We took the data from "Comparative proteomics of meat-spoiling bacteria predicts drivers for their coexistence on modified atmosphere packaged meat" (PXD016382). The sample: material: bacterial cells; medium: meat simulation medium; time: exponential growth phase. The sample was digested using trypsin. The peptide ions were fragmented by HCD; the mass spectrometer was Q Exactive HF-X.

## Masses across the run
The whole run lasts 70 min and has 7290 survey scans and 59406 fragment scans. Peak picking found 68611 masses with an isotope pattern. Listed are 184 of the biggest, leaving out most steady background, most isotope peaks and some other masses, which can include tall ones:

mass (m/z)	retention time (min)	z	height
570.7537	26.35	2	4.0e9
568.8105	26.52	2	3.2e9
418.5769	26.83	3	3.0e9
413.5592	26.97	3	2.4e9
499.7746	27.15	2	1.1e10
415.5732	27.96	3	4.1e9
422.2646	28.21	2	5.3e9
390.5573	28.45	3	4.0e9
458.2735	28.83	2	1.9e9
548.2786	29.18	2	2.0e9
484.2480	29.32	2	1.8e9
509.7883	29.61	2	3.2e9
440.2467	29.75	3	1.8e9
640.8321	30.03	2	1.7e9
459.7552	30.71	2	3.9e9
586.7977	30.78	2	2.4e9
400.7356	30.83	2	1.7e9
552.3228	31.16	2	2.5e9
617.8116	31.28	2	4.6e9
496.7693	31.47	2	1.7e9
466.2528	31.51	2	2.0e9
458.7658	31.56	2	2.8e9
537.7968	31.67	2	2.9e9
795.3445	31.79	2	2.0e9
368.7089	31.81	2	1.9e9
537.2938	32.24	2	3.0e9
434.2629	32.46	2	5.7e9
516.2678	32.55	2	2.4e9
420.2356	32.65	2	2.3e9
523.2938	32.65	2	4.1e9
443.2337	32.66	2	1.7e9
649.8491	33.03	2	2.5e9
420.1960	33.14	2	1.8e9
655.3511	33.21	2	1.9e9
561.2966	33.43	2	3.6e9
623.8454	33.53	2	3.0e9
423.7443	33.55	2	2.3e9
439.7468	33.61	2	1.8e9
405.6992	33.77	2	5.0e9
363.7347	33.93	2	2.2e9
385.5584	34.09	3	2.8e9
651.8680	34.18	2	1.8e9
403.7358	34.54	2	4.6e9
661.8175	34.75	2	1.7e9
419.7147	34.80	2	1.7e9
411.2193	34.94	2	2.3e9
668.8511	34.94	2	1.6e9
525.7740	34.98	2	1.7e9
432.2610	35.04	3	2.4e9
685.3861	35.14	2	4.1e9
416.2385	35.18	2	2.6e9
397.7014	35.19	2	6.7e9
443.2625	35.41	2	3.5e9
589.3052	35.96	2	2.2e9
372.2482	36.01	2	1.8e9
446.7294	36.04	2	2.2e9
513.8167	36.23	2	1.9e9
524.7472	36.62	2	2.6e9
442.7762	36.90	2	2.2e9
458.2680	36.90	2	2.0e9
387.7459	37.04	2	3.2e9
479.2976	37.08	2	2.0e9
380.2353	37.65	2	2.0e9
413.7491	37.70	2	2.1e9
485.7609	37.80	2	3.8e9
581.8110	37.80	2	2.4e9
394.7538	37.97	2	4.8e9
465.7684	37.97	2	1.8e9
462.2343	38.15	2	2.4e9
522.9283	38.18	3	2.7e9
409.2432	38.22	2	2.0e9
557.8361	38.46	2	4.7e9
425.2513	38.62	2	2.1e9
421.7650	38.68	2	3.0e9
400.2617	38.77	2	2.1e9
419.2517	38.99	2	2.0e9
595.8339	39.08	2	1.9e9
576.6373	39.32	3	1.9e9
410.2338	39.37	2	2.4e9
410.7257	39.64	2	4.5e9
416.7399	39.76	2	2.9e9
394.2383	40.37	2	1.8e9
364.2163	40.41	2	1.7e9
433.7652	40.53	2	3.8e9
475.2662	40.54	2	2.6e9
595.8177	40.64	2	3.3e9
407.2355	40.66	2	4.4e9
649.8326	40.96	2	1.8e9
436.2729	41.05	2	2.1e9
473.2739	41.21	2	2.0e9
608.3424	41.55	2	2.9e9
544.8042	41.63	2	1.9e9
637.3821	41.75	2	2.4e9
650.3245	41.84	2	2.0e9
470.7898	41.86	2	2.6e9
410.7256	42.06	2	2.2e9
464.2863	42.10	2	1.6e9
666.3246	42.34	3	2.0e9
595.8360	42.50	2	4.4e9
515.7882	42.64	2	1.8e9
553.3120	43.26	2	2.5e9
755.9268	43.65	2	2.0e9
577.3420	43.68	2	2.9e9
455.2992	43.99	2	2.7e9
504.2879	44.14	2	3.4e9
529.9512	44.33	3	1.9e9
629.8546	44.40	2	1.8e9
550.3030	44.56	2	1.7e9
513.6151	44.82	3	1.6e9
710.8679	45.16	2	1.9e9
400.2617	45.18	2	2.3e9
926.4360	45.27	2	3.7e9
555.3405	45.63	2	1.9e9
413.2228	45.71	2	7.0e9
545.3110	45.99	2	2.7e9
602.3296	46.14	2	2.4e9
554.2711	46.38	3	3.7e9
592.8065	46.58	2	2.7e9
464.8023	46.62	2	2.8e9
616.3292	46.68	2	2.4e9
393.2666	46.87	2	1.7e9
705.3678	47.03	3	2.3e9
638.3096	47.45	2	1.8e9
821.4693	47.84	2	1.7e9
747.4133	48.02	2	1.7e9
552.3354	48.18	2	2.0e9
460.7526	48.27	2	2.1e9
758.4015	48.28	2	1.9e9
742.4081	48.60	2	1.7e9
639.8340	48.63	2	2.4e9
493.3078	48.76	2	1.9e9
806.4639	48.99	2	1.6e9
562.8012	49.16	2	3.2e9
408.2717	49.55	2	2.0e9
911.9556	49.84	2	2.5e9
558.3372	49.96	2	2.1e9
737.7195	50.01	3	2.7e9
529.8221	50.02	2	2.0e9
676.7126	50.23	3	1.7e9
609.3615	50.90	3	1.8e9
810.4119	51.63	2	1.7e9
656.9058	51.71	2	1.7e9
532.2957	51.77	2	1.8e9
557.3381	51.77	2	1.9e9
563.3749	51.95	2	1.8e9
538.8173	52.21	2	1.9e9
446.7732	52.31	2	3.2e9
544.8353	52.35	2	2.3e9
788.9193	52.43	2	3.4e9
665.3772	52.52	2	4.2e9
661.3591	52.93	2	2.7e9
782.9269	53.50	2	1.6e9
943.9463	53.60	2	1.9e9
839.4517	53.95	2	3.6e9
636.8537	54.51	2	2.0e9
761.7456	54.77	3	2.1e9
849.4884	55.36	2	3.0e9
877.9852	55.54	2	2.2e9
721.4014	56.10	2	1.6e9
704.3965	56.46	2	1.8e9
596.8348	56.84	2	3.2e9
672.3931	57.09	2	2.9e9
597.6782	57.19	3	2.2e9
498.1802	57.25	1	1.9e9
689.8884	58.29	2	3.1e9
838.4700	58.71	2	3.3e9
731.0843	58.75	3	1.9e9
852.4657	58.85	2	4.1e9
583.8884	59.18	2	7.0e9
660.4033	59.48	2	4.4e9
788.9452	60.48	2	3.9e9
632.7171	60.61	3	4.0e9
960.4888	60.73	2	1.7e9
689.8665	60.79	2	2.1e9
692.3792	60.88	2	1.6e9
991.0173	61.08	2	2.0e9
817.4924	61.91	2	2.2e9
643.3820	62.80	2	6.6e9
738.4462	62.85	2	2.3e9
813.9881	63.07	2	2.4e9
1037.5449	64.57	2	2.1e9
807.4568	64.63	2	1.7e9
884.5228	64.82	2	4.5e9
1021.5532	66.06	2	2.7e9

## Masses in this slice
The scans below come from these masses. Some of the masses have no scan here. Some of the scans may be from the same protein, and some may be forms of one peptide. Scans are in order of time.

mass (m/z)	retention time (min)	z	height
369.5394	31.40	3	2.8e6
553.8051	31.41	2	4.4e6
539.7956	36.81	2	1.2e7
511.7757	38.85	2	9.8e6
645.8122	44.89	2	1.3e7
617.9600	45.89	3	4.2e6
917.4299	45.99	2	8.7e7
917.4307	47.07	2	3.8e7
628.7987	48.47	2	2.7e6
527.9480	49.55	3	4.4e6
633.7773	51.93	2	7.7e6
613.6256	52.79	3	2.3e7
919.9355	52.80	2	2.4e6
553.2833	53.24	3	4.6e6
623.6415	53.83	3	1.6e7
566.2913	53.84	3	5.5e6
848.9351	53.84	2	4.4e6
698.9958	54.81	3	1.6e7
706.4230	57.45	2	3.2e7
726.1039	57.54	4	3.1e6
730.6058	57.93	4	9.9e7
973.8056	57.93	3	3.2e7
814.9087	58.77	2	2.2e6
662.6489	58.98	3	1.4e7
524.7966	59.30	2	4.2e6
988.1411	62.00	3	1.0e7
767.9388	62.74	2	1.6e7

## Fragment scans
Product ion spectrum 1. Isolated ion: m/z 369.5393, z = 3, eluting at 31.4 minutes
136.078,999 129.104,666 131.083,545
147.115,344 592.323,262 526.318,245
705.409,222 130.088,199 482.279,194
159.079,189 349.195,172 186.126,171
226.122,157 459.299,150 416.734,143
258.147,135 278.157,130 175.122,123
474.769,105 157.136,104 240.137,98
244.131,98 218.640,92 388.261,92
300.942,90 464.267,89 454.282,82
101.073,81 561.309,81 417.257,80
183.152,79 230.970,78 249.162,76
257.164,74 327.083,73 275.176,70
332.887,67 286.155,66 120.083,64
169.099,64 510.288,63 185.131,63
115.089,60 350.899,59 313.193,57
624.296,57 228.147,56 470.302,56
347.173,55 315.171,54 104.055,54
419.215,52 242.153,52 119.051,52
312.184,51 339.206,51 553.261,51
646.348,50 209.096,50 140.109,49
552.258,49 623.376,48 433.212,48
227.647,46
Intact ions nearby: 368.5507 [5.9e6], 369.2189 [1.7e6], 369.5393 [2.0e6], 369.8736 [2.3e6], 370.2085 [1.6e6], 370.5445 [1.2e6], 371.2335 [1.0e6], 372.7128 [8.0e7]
Peptide call: SADKLGSVAMK (0.99)
Assignments: y1 147.115 | y2 278.157 | y3 349.195 | y6 592.323 | y7 705.409 | y8(2+) 417.257 | y9(2+) 474.769 | y10(2+) 510.288 | b2 159.079 | b5(2+) 258.147 | y1-18 129.104 | y1-17 130.088 | a2 131.083 | int. GSV-18 226.122 | int. GSV 244.131 | int. ADK 315.171 | Imm-M 104.055

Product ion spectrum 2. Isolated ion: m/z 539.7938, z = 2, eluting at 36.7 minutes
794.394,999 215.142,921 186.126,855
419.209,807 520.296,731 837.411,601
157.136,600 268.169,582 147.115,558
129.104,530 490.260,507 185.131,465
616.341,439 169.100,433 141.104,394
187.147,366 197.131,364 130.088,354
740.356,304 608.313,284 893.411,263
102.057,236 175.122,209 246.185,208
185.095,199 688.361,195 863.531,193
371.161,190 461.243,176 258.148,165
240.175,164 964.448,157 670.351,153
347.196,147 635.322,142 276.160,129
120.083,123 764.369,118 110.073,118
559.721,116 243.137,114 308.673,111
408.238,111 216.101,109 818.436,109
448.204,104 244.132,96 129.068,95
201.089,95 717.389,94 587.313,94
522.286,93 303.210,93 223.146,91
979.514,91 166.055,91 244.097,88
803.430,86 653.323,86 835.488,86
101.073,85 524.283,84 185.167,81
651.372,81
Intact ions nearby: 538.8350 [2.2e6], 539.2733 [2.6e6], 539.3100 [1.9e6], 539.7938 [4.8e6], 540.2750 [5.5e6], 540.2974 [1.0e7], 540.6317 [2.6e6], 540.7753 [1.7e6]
Peptide call: unknown

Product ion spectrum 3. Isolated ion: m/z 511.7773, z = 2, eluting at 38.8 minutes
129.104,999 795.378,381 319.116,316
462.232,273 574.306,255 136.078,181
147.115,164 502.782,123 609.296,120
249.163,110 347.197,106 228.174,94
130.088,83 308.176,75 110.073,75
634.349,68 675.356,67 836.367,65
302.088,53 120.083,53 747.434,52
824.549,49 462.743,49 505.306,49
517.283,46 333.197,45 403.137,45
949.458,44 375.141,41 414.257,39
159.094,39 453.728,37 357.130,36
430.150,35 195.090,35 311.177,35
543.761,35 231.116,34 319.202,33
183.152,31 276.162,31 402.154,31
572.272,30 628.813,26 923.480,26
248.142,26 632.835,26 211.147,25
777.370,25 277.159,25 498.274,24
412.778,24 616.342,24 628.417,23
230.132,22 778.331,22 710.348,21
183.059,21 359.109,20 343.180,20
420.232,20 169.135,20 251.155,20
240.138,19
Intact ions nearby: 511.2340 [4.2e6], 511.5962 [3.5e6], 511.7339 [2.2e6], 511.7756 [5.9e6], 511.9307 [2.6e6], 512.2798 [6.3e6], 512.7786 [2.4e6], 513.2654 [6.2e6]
Peptide call: VKWFN[Deamidated]AEK (0.98)
Assignments: y1 147.115 | y2 276.162 | y3 347.197 | y5 609.296 | y6 795.378 | y7 923.480 | b2 228.174 | b3 414.257 | y1-18 129.104 | y1-17 130.088 | y6-18 777.370 | y7-17(2+) 453.728 | b2-17 211.147 | Imm-F 120.083 | Imm-W 159.094

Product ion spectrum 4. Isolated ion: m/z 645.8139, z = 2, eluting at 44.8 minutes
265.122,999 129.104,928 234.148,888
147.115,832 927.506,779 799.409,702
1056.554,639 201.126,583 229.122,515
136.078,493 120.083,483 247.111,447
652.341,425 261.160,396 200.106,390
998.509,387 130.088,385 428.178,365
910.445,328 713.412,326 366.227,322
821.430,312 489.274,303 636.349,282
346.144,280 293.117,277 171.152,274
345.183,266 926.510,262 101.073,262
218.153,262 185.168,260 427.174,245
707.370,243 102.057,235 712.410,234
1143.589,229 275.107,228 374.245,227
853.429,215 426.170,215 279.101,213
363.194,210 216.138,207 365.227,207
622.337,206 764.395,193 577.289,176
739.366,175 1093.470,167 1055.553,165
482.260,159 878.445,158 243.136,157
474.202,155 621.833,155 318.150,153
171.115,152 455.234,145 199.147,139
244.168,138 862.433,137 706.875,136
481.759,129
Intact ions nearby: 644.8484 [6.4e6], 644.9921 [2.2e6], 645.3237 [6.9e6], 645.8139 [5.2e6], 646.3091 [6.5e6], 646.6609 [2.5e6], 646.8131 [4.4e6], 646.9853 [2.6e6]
Peptide call: EYAQFYDLNK (0.99)
Assignments: y1 147.115 | y2 261.160 | y3 374.245 | y4 489.274 | y5 652.341 | y6 799.409 | y8 998.509 | b2 293.117 | y1-18 129.104 | y1-17 130.088 | y7-17 910.445 | y7-18(2+) 455.234 | b2-18 275.107 | b3-18 346.144 | b4-18 474.202 | a1 102.057 | a2 265.122 | int. FYD 426.170 | Imm-Q 101.073 | Imm-F 120.083 | Imm-Y 136.078

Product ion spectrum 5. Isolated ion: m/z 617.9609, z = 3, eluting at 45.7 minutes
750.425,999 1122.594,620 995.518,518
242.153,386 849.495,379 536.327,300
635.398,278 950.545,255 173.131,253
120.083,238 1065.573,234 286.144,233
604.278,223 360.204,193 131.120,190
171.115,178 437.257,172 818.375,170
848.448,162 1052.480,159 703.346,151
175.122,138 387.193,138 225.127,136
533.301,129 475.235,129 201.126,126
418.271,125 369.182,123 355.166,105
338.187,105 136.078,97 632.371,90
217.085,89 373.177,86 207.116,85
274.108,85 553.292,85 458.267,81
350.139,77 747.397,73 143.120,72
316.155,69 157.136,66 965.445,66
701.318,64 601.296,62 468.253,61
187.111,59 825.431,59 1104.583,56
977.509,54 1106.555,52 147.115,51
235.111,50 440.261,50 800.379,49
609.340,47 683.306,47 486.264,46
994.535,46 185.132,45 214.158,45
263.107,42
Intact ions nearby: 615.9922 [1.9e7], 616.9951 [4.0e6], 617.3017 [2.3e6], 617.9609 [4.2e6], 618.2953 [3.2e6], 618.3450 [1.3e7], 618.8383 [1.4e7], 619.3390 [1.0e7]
Peptide call: SLDEGQAVSFDVEDGQR (0.98)
Assignments: y1 175.122 | y3 360.204 | y4 475.235 | y5 604.278 | y6 703.346 | y7 818.375 | y8 965.445 | y9 1052.480 | b2 201.126 | b3 316.155 | b7 701.318 | b7-18 683.306 | a2 173.131 | int. SFD 350.139 | Imm-F 120.083
Likely interfering peptide: IGDTVDVVVYR, charge 2, m/z 618.34; its peaks: b2 171.115 | b3 286.144 | y2 338.187 | b4 387.193 | y3 437.257 | b5 486.264 | y4 536.327 | y5 635.398 | y6 750.425 | y7 849.495 | y8 950.545 | y9 1065.573 | y10 1122.594

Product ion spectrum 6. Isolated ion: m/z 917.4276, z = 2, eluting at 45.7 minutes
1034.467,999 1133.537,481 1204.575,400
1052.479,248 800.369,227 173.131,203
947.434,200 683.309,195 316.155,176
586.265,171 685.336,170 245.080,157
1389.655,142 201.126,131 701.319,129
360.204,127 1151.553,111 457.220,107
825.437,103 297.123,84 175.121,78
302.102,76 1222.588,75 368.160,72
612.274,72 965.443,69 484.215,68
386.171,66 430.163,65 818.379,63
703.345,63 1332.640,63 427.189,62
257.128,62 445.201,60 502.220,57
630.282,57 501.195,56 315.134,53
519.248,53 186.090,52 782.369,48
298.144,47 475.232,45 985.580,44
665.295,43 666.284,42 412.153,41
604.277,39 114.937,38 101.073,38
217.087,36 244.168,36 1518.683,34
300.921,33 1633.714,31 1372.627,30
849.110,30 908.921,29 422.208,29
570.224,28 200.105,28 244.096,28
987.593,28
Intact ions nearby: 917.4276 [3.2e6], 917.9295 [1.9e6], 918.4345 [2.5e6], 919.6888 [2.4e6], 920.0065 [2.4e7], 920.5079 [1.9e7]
Peptide call: no confident match

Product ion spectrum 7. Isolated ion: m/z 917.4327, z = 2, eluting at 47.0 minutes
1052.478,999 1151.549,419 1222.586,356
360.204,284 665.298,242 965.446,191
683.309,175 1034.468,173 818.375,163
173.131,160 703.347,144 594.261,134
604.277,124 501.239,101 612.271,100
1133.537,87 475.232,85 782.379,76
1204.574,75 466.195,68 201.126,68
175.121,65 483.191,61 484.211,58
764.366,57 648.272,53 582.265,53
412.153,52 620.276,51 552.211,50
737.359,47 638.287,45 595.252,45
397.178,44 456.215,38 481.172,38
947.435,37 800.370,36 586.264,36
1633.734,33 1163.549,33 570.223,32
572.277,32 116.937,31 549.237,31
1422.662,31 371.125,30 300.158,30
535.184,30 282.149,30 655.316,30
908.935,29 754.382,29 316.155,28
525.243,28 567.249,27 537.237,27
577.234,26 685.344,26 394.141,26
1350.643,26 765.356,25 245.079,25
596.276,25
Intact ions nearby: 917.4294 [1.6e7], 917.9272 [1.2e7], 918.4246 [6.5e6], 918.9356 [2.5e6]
Relative to scan 5, the neutral mass is about 18.01 Da lighter. Shared peaks include that scan's y1, y3, y4, y5, y6, y7, y8 and y9. Shifted by that mass: scan 5's b7 to 683.309.
Peptide call: SLDE[Dehydrated]GQAVSFDVEDGQR (0.75) or SLD[Dehydrated]EGQAVSFDVEDGQR (0.10)
Assignments (top candidate): y1 175.121 | y3 360.204 | y4 475.232 | y5 604.277 | y6 703.347 | y7 818.375 | y8 965.446 | y9 1052.478 | y10 1151.549 | y11 1222.586 | y12 1350.643 | y15 1633.734 | b2 201.126 | b3 316.155 | b5 484.211 | b6 612.271 | b7 683.309 | b8 782.379 | y5-18 586.264 | y7-18 800.370 | y8-18 947.435 | y9-18 1034.468 | y10-18 1133.537 | y11-18 1204.574 | b5-18 466.195 | b6-18 594.261 | b7-18 665.298 | b8-18 764.366 | b8-17 765.356 | a2 173.131 | a5 456.215 | a7 655.316 | a8 754.382 | int. ED 245.079 | int. LDE[Dehydrated]G 397.178 | int. DE[Dehydrated]GQ 412.153

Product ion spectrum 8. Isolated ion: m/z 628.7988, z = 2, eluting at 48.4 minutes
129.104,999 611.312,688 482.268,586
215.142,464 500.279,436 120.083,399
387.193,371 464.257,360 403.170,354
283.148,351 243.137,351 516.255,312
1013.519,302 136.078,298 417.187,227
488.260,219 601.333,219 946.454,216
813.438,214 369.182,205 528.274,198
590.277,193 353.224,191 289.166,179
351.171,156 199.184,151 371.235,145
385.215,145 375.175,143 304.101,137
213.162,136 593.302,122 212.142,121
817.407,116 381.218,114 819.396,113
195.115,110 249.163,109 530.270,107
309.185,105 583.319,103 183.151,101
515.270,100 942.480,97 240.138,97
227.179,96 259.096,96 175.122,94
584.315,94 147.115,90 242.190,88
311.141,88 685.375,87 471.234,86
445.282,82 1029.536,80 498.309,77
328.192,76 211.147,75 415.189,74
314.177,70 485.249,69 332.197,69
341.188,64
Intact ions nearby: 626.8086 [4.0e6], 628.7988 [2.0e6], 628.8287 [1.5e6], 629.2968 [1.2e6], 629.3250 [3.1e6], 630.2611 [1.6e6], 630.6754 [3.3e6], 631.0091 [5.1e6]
Peptide call: FYENIWDNR (0.99)
Assignments: y1 175.122 | y2 289.166 | y4 590.277 | y6 817.407 | y7 946.454 | b2 311.141 | a2 283.148 | Imm-F 120.083 | Imm-Y 136.078
Likely interfering peptide: LEAEGAYFLSR, charge 2, m/z 628.33; its peaks: b2 243.137 | b3 314.177 | y5 685.375 | y7 813.438 | y8 942.480 | y9 1013.519

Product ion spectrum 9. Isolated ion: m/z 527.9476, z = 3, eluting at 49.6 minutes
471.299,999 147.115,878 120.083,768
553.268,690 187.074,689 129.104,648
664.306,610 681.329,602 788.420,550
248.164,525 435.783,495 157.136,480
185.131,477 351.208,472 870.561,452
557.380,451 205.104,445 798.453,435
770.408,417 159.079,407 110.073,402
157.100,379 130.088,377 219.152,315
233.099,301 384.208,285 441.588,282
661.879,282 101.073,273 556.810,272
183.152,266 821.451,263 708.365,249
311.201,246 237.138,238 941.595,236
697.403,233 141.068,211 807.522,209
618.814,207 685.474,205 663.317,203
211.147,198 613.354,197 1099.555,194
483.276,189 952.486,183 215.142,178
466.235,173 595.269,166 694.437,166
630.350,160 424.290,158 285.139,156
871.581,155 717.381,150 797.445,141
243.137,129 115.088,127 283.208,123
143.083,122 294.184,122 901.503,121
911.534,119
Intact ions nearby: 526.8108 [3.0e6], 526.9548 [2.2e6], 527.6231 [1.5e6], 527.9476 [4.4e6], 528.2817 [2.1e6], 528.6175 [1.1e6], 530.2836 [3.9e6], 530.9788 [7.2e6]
Peptide call: VFVHFSAIQSDGFK (0.99)
Assignments: y1 147.115 | y2 294.184 | y3 351.208 | y4 466.235 | y5 553.268 | y6 681.329 | y9 952.486 | y10 1099.555 | y11(2+) 618.814 | b4 483.276 | b5 630.350 | b6 717.381 | b7 788.420 | b8 901.503 | y1-18 129.104 | y1-17 130.088 | y6-18 663.317 | y6-17 664.306 | b7-18 770.408 | a2 219.152 | int. FVH 384.208 | Imm-Q 101.073 | Imm-H 110.073 | Imm-F 120.083

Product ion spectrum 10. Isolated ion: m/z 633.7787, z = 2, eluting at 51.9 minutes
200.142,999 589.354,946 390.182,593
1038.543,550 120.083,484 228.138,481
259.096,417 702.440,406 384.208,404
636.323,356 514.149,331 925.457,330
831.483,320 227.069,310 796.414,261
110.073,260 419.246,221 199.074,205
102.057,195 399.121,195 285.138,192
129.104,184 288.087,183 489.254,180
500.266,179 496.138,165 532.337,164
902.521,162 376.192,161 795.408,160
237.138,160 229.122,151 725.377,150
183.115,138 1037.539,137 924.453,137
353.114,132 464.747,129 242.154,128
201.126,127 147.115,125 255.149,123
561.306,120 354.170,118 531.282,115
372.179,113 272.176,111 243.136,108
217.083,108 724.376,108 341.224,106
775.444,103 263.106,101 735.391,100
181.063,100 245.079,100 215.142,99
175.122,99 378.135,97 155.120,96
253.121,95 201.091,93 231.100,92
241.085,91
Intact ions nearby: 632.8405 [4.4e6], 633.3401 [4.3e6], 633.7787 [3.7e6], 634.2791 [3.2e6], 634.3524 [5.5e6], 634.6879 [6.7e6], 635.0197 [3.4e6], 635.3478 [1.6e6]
Peptide call: EDGDDVFVHFS (0.99)
Assignments: y2 253.121 | y3 390.182 | y4 489.254 | y5 636.323 | y6 735.391 | b2 245.079 | b2-18 227.069 | b4-18 399.121 | b5-18 514.149 | a1 102.057 | a2 217.083 | int. DGD 288.087 | int. FVH 384.208 | int. FVHF 531.282 | Imm-H 110.073 | Imm-F 120.083

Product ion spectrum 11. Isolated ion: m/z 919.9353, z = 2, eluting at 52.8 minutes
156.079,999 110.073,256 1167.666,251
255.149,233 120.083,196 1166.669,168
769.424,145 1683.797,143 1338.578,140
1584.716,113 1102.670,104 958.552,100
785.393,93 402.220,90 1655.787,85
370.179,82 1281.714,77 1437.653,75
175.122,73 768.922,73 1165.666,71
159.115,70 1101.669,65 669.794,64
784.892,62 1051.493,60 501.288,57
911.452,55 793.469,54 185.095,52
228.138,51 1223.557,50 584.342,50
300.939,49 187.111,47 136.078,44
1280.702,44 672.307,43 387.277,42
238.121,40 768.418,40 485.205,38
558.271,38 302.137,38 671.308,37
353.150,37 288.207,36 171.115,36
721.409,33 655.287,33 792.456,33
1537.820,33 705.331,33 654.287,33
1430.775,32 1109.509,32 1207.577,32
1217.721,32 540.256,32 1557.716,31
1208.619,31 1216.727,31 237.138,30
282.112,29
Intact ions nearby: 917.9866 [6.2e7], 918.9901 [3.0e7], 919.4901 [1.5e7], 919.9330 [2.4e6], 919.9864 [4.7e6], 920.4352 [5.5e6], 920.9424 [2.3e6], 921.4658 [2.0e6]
Peptide call: GFGFIEREDGDDVFVH (0.90)
Assignments: y1 156.079 | y2 255.149 | y3 402.220 | y4 501.288 | b9 1051.493 | b11 1223.557 | b12 1338.578 | b12(2+) 669.794 | b13 1437.653 | b14 1584.716 | b15 1683.797 | y2-18 237.138 | a15 1655.787 | Imm-H 110.073 | Imm-F 120.083

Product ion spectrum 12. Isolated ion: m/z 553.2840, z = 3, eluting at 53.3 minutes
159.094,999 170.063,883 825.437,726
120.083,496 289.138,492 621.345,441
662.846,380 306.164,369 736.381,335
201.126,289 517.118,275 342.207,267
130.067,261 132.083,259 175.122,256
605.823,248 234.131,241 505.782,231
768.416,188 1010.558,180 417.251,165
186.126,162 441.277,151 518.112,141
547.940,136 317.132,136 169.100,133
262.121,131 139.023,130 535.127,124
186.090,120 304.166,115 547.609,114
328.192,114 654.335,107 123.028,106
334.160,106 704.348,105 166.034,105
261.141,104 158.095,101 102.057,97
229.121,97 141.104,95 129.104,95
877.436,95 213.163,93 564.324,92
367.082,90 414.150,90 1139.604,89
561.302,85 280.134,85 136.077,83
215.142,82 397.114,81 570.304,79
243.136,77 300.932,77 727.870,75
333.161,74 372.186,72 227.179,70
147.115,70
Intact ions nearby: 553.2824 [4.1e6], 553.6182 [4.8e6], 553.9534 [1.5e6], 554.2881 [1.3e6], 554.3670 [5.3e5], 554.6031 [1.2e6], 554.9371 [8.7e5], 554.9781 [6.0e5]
Peptide call: WFNAEK[Carbamidomethyl]GFGFIER (0.90)
Assignments: y1 175.122 | y2 304.166 | y3 417.251 | y4 564.324 | y5 621.345 | y6 768.416 | y7 825.437 | y8 1010.558 | y8(2+) 505.782 | y9 1139.604 | y9(2+) 570.304 | y10(2+) 605.823 | y11(2+) 662.846 | y12(2+) 736.381 | b2 334.160 | y1-17 158.095 | y9-18(2+) 561.302 | y11-17(2+) 654.335 | y12-17(2+) 727.870 | a2 306.164 | p-17(3+) 547.609 | int. NA 186.090 | int. IE-28 215.142 | int. IE 243.136 | int. FN 262.121 | int. FNA 333.161 | Imm-E 102.057 | Imm-F 120.083 | Imm-W 159.094 | p-17(3+) isotope 547.940

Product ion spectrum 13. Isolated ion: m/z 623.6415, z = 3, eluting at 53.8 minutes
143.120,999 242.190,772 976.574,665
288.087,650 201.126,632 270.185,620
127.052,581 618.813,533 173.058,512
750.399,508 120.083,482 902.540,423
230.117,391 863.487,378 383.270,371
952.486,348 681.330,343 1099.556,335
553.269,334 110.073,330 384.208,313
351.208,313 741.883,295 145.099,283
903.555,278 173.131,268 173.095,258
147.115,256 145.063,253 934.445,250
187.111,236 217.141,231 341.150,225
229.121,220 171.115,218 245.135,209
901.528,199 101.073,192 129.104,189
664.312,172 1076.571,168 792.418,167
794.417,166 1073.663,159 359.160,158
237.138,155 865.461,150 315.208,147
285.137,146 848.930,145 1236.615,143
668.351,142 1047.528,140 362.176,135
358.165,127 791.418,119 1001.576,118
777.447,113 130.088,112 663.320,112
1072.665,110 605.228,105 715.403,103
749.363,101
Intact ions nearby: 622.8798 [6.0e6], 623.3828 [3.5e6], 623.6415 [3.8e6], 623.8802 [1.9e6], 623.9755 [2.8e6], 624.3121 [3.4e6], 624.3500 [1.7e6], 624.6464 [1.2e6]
Relative to scan 9, this peptide measures about 287.08 Da heavier. Recurring here: that scan's y1, y3, y5, y6, y9, y10 and y11(2+).
Peptide call: GDDVFVHFSAIQSDGFK (0.99)
Assignments: y1 147.115 | y3 351.208 | y5 553.269 | y6 681.330 | y7 794.417 | y8 865.461 | y9 952.486 | y10 1099.556 | y11 1236.615 | y11(2+) 618.813 | y12(2+) 668.351 | y13(2+) 741.883 | y14(2+) 791.418 | y15(2+) 848.930 | b2 173.058 | b3 288.087 | y1-18 129.104 | y1-17 130.088 | y6-18 663.320 | a2 145.063 | int. DVF 362.176 | int. FVH 384.208 | Imm-Q 101.073 | Imm-H 110.073 | Imm-F 120.083

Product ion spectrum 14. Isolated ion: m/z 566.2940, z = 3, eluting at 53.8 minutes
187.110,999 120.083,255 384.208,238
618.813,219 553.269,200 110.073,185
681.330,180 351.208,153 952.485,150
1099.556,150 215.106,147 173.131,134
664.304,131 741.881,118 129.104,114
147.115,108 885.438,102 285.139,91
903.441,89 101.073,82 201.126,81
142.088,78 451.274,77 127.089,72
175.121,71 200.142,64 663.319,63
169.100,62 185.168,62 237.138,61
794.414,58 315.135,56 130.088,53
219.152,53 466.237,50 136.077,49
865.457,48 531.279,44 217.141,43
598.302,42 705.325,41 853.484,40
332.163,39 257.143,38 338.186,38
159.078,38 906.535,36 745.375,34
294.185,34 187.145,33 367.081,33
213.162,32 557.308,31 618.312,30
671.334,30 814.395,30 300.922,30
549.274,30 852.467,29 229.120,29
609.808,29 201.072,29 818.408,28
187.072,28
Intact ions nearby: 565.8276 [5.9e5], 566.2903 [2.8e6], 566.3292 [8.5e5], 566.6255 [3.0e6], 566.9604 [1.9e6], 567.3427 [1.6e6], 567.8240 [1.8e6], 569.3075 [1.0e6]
Against scan 9, the neutral mass is about 115.04 Da heavier. Recurring here: that scan's y2, y3, y4, y5, y6, y9, y10 and y11(2+). Moved by the same mass: scan 9's b4 to 598.302 (b5 here), b5 to 745.375 (b6 here), b7 to 903.441 (b8 here).
Peptide call: DVFVHFSAIQSDGFK (0.99)
Assignments: y1 147.115 | y2 294.185 | y3 351.208 | y4 466.237 | y5 553.269 | y6 681.330 | y7 794.414 | y8 865.457 | y9 952.485 | y10 1099.556 | y11(2+) 618.813 | y13(2+) 741.881 | b2 215.106 | b5 598.302 | b6 745.375 | b8 903.441 | y1-18 129.104 | y1-17 130.088 | y6-18 663.319 | y6-17 664.304 | y6-18(2+) 332.163 | y11-18(2+) 609.808 | b7-18 814.395 | b8-18 885.438 | a2 187.110 | int. SA 159.078 | int. VH 237.138 | int. HF-28 257.143 | int. HF 285.139 | int. FVH 384.208 | int. FVHF 531.279 | Imm-Q 101.073 | Imm-H 110.073 | Imm-F 120.083

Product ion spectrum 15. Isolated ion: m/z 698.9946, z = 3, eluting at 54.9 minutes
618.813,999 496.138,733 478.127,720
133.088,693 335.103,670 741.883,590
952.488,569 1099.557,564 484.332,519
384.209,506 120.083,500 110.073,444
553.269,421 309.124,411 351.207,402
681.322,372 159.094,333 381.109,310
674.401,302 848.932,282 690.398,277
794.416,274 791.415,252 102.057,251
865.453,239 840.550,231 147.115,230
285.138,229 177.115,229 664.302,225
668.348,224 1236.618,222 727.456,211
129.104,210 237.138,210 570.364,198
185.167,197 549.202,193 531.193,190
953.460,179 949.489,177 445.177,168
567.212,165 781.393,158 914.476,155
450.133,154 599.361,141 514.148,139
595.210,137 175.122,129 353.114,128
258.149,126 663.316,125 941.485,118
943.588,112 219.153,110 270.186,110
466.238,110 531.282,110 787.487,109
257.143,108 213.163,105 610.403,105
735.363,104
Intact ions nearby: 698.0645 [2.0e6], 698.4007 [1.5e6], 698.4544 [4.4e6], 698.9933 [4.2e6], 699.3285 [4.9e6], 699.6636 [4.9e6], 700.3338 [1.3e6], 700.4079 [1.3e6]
Peptide call: EDGD[Dehydrated]DVFVHFSAIQSDGFK (0.40) or ED[Dehydrated]GDDVFVHFSAIQSDGFK (0.35) or E[Dehydrated]DGDDVFVHFSAIQSDGFK (0.15)
Assignments (top candidate): y1 147.115 | y3 351.207 | y4 466.238 | y5 553.269 | y7 794.416 | y8 865.453 | y9 952.488 | y10 1099.557 | y11 1236.618 | y11(2+) 618.813 | y12(2+) 668.348 | y13(2+) 741.883 | y14(2+) 791.415 | y15(2+) 848.932 | b5 514.148 | y1-18 129.104 | y6-18 663.316 | y6-17 664.302 | b4-18 381.109 | b5-18 496.138 | b6-18 595.210 | a1 102.057 | int. VH 237.138 | int. HF-28 257.143 | int. HF 285.138 | int. FVH 384.209 | int. FVHF 531.282 | Imm-H 110.073 | Imm-F 120.083

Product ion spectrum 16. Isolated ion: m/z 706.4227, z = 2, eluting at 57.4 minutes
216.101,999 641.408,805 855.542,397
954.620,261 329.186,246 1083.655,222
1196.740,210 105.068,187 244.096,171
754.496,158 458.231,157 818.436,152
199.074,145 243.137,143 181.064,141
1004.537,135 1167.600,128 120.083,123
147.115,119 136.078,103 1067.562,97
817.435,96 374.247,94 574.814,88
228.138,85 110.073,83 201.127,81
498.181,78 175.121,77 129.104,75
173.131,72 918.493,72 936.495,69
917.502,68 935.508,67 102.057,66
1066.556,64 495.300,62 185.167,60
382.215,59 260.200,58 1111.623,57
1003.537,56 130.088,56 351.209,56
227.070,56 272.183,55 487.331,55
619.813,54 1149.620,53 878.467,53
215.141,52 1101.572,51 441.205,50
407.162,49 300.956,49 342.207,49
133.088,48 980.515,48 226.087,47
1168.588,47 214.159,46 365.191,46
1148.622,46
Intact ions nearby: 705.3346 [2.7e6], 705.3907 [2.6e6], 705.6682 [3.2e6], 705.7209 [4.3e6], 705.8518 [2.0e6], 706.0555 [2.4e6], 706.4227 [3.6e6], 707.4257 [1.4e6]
Peptide call: SQLEVTLPGLNLK (0.99)
Assignments: y1 147.115 | y2 260.200 | y3 374.247 | y4 487.331 | y6 641.408 | y7 754.496 | y8 855.542 | y9 954.620 | y10 1083.655 | y11 1196.740 | b2 216.101 | b3 329.186 | b4 458.231 | y1-18 129.104 | y1-17 130.088 | b2-17 199.074 | b4-17 441.205 | int. VT-28 173.131 | int. VT 201.127 | int. TL 215.141 | int. LN 228.138 | int. LE 243.137 | int. LEV 342.207 | int. PGLN 382.215 | int. PGLNL 495.300 | Imm-E 102.057

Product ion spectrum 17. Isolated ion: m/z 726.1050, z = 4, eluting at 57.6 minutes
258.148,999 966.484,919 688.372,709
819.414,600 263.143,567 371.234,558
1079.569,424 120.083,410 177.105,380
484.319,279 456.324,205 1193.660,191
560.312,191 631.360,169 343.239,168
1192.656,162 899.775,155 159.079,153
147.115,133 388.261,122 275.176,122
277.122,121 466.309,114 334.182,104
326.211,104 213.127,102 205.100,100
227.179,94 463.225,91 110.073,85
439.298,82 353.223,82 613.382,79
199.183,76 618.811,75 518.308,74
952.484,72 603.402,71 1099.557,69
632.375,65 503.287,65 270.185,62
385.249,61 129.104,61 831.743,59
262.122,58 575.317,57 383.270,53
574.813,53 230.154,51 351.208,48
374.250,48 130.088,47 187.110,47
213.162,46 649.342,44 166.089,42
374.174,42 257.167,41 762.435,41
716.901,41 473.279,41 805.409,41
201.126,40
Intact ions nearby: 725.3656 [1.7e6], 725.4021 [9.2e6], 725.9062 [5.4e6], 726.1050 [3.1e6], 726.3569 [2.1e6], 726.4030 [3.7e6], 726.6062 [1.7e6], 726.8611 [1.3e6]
Peptide call: GFGFIEREDGD[Dehydrated]DVFVHFSAIQSDGFK (0.10) or GFGFIEREDGDD[Dehydrated]VFVHFSAIQSDGFK (0.10) or GFGFIERED[Dehydrated]GDDVFVHFSAIQSDGFK (0.10) or another sequence or form (0.70)
Assignments (top candidate): y1 147.115 | y3 351.208 | y9 952.484 | y10 1099.557 | y11(2+) 618.811 | y22(3+) 831.743 | y24(3+) 899.775 | b2 205.100 | b3 262.122 | y1-18 129.104 | y1-17 130.088 | y3-17 334.182 | a2 177.105 | Imm-H 110.073 | Imm-F 120.083

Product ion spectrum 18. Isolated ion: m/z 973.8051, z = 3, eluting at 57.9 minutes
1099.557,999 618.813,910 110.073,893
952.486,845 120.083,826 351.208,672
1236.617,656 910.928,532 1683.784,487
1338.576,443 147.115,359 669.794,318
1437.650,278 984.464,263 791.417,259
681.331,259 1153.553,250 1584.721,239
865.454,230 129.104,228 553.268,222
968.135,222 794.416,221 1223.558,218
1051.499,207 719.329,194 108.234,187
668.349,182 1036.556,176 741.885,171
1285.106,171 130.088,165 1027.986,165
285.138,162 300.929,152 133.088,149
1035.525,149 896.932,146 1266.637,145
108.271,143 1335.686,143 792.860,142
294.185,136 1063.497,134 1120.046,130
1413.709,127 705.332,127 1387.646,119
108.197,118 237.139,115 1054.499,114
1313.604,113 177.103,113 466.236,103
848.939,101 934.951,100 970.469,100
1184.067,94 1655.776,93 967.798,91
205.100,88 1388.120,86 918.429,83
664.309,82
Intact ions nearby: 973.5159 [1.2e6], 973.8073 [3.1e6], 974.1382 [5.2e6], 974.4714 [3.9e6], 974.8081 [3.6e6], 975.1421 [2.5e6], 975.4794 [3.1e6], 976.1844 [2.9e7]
Compared with scan 13, the neutral mass is about 1050.49 Da heavier. Shared peaks include scan 13's y9, y10, y11, y11(2+), y12(2+), y13(2+), y14(2+) and y15(2+). Shifted by that mass: scan 13's b2 to 1223.558 (b11 here), b3 to 1338.576 (b12 here).
Peptide call: GFGFIEREDGDDVFVHFSAIQSDGFK (0.99)
Assignments: y1 147.115 | y2 294.185 | y3 351.208 | y4 466.236 | y5 553.268 | y6 681.331 | y7 794.416 | y8 865.454 | y9 952.486 | y10 1099.557 | y11 1236.617 | y11(2+) 618.813 | y12 1335.686 | y12(2+) 668.349 | y13(2+) 741.885 | y14(2+) 791.417 | y15(2+) 848.939 | y17(2+) 934.951 | b2 205.100 | b9 1051.499 | b11 1223.558 | b12 1338.576 | b12(2+) 669.794 | b13 1437.650 | b13(2+) 719.329 | b14 1584.721 | b14(2+) 792.860 | b15 1683.784 | b16(2+) 910.928 | b17(2+) 984.464 | b18(2+) 1027.986 | b19(2+) 1063.497 | b20(2+) 1120.046 | b21(2+) 1184.067 | b23(2+) 1285.106 | b24(2+) 1313.604 | y1-18 129.104 | y1-17 130.088 | y6-17 664.309 | b19-18(2+) 1054.499 | a2 177.103 | p-18(3+) 967.798 | p-17(3+) 968.135 | int. VH 237.139 | int. HF 285.138 | Imm-H 110.073 | Imm-F 120.083

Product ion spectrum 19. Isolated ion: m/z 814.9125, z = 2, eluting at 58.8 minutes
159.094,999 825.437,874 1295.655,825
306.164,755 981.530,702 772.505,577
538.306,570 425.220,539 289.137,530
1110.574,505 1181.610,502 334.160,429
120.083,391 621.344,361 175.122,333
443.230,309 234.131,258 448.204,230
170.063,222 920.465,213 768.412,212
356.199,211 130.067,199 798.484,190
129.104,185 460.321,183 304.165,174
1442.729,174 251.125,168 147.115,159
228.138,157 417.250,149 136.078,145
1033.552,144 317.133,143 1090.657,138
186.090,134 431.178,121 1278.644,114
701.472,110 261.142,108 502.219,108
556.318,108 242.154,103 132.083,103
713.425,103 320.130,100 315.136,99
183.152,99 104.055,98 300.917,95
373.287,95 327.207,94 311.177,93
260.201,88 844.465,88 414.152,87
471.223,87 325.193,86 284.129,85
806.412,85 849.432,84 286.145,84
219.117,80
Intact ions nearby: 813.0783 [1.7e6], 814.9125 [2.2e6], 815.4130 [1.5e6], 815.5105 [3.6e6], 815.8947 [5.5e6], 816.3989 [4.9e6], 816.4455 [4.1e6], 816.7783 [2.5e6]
Relative to scan 12, the neutral mass is about 29.02 Da lighter. Shared peaks include scan 12's b2, y1, y2, y3, y5, y6 and y7. Moved by the same mass: scan 12's y8 to 981.530, y9 to 1110.574.
Peptide call: WFNAEK[Formyl]GFGFIER (0.90)
Assignments: y1 175.122 | y2 304.165 | y3 417.250 | y5 621.344 | y6 768.412 | y7 825.437 | y8 981.530 | y9 1110.574 | y10 1181.610 | y11 1295.655 | y12 1442.729 | b2 334.160 | b3 448.204 | b3-17 431.178 | b4-17 502.219 | a2 306.164 | int. NA 186.090 | int. EK[Formyl] 286.145 | int. NAE 315.136 | int. NAEK[Formyl] 471.223 | Imm-F 120.083 | Imm-W 159.094

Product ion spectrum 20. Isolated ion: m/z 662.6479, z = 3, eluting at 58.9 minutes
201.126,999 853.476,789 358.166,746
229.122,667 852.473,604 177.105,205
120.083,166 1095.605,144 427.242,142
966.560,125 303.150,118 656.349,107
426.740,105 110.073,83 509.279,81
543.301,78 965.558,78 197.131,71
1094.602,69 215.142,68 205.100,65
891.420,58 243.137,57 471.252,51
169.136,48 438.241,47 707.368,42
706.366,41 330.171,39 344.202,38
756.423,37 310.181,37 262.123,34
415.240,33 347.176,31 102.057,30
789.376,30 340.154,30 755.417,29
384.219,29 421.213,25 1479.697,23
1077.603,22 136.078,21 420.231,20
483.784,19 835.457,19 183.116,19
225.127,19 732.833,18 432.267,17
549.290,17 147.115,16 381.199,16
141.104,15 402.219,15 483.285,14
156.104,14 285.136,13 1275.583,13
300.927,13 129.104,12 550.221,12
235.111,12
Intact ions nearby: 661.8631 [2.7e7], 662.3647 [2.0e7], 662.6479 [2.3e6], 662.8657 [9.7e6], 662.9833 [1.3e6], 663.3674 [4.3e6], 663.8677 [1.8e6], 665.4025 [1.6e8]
Compared with scan 11, this peptide measures about 147.07 Da heavier. Moved by the same mass: that scan's y1 to 303.150 (y2 here), y2 to 402.219 (y3 here), y3 to 549.290 (y4 here).
Peptide call: GFGFIEREDGDDVFVHF (0.90)
Assignments: y2 303.150 | y3 402.219 | y4 549.290 | y12(2+) 732.833 | y13(2+) 789.376 | y15(2+) 891.420 | b2 205.100 | b3 262.123 | y2-18 285.136 | a2 177.105 | Imm-E 102.057 | Imm-H 110.073 | Imm-F 120.083

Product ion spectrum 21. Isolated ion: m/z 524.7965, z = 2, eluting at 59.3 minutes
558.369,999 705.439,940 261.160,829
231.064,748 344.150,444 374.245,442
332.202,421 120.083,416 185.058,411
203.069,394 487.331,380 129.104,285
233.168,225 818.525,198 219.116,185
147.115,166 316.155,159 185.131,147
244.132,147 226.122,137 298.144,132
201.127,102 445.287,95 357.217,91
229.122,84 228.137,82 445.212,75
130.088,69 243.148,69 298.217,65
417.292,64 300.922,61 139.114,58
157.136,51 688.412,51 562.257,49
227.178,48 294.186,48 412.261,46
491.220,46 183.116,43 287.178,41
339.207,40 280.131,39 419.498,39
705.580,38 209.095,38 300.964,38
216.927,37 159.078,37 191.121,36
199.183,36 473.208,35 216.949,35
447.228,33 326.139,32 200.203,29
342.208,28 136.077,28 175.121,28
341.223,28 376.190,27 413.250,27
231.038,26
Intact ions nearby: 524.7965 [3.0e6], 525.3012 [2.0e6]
Peptide call: DDLFALLNK (0.99)
Assignments: y1 147.115 | y2 261.160 | y3 374.245 | y4 487.331 | y5 558.369 | y6 705.439 | y7 818.525 | b2 231.064 | b3 344.150 | b4 491.220 | b5 562.257 | y1-18 129.104 | y1-17 130.088 | y2-18 243.148 | y2-17 244.132 | y3-17 357.217 | y6-17 688.412 | b3-18 326.139 | b4-18 473.208 | a2 203.069 | a3 316.155 | int. AL-28 157.136 | int. AL 185.131 | int. FA-28 191.121 | int. LL-28 199.183 | int. DL-28 201.127 | int. FA 219.116 | int. LL 227.178 | int. LN 228.137 | int. DL 229.122 | int. ALL 298.217 | int. LFA 332.202 | int. LLN 341.223 | int. DLF 376.190 | int. ALLN 412.261 | int. LFAL 445.287 | int. DLFA 447.228 | Imm-F 120.083

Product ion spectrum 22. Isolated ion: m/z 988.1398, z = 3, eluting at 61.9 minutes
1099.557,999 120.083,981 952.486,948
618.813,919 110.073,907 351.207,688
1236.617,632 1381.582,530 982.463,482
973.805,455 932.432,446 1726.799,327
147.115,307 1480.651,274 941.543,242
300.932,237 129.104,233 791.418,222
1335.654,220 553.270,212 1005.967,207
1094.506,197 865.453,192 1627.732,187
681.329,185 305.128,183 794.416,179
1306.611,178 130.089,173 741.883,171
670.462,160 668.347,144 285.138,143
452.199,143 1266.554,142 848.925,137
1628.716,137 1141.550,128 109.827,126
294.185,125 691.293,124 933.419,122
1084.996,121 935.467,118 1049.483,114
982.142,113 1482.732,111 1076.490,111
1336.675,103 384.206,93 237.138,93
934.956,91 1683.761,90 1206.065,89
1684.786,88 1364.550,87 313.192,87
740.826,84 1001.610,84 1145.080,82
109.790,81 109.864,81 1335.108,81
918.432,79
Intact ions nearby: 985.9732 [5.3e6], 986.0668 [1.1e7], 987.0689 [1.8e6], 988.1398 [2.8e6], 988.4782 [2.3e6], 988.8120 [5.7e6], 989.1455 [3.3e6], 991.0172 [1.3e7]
Peptide call: [Carbamyl]-GFGFIEREDGDDVFVHFSAIQSDGFK (0.35) or another sequence or form (0.65)
Assignments: y1 147.115 | y2 294.185 | y3 351.207 | y5 553.270 | y6 681.329 | y7 794.416 | y8 865.453 | y9 952.486 | y10 1099.557 | y11 1236.617 | y11(2+) 618.813 | y12(2+) 668.347 | y13(2+) 741.883 | y14(2+) 791.418 | y15(2+) 848.925 | y17(2+) 934.956 | b3 305.128 | b4 452.199 | b9 1094.506 | b11 1266.554 | b12 1381.582 | b12(2+) 691.293 | b13 1480.651 | b13(2+) 740.826 | b14 1627.732 | b15 1726.799 | b16(2+) 932.432 | b17(2+) 1005.967 | b18(2+) 1049.483 | b19(2+) 1084.996 | b20(2+) 1141.550 | b23(2+) 1306.611 | b24(2+) 1335.108 | y1-18 129.104 | y1-17 130.089 | y9-17 935.467 | b9-18 1076.490 | b12-17 1364.550 | p-18(3+) 982.142 | p-17(3+) 982.463 | int. VH 237.138 | int. HF 285.138 | int. AIQ 313.192 | int. FVH 384.206 | Imm-H 110.073 | Imm-F 120.083

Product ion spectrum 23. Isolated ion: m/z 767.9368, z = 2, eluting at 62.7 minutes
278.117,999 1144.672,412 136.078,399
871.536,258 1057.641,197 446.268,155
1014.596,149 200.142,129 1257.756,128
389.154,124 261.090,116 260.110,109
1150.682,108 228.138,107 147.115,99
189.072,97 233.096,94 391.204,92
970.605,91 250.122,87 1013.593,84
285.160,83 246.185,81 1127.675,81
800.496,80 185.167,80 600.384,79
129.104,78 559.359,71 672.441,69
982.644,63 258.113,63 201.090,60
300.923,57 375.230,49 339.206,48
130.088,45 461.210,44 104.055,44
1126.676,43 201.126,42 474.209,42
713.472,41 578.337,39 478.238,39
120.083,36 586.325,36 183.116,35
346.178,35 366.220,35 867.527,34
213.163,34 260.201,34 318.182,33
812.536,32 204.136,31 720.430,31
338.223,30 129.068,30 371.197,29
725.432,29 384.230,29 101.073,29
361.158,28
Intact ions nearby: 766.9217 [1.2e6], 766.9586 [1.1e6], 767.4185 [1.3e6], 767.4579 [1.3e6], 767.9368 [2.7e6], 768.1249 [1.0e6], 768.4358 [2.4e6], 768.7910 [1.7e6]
Peptide call: YNISSVAQLIAEVK (0.99)
Assignments: y1 147.115 | y2 246.185 | y3 375.230 | y4 446.268 | y5 559.359 | y6 672.441 | y7 800.496 | y8 871.536 | y9 970.605 | y10 1057.641 | y11 1144.672 | y12 1257.756 | b2 278.117 | b3 391.204 | b4 478.238 | y1-18 129.104 | y1-17 130.088 | b2-18 260.110 | b2-17 261.090 | b4-17 461.210 | a2 250.122 | int. IS-18 183.116 | int. NI-28 200.142 | int. AE 201.090 | int. IS 201.126 | int. NI 228.138 | Imm-Q 101.073 | Imm-Y 136.078

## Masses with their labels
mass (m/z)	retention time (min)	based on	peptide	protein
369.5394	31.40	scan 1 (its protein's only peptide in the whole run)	SADKLGSVAMK	Putative cation efflux protein (A0A2X0QNH9) (rests on one peptide)
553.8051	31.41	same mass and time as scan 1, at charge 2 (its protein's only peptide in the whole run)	SADKLGSVAMK	Putative cation efflux protein (A0A2X0QNH9) (rests on one peptide)
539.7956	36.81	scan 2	unassigned	-
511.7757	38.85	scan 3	VKWFN[Deamidated]AEK	cspC
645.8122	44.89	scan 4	EYAQFYDLNK	pyrD
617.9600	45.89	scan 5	SLDEGQAVSFDVEDGQR	cspC
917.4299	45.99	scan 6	unassigned	-
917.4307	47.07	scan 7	SLDE[Dehydrated]GQAVSFDVEDGQR (site uncertain)	cspC
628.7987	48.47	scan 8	FYENIWDNR	Cysteine hydrolase (A0A1D2L5H9)
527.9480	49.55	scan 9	VFVHFSAIQSDGFK	cspC
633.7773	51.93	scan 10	EDGDDVFVHFS	cspC
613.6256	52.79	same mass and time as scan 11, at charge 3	GFGFIEREDGDDVFVH	cspC
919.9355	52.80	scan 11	GFGFIEREDGDDVFVH	cspC
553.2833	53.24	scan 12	WFNAEK[Carbamidomethyl]GFGFIER	cspC
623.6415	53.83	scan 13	GDDVFVHFSAIQSDGFK	cspC
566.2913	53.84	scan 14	DVFVHFSAIQSDGFK	cspC
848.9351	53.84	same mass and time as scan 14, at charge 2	DVFVHFSAIQSDGFK	cspC
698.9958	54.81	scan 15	EDGD[Dehydrated]DVFVHFSAIQSDGFK (site uncertain)	cspC
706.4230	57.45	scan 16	SQLEVTLPGLNLK	pyrD
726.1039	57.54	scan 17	GFGFIEREDGD[Dehydrated]DVFVHFSAIQSDGFK (only a guess)	cspC, if the peptide is right
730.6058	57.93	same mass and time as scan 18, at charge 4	GFGFIEREDGDDVFVHFSAIQSDGFK	cspC
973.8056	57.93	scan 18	GFGFIEREDGDDVFVHFSAIQSDGFK	cspC
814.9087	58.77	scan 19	WFNAEK[Formyl]GFGFIER	cspC
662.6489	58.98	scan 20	GFGFIEREDGDDVFVHF	cspC
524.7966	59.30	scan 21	DDLFALLNK	5-bromo-4-chloroindolyl phosphate hydrolysis protein (A0A291BZH7)
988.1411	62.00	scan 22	[Carbamyl]-GFGFIEREDGDDVFVHFSAIQSDGFK (only a guess)	cspC, if the peptide is right
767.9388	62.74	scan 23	YNISSVAQLIAEVK	pyrD

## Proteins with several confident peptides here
- Scans 3, 5, 7, 9, 10, 11, 12, 13, 14, 15, 18, 19 and 20: 11 peptides of Cold-shock protein (cspC, A0A1D2KNC0). These scans cover residues 6-56 of its 66 residues. Scans 17 and 22 may belong here too.
- Scans 4, 16 and 23: 3 peptides of Dihydroorotate dehydrogenase (pyrD, A0A1D2LED0). These scans cover residues 2-14, 29-38 and 290-303 of its 308 residues.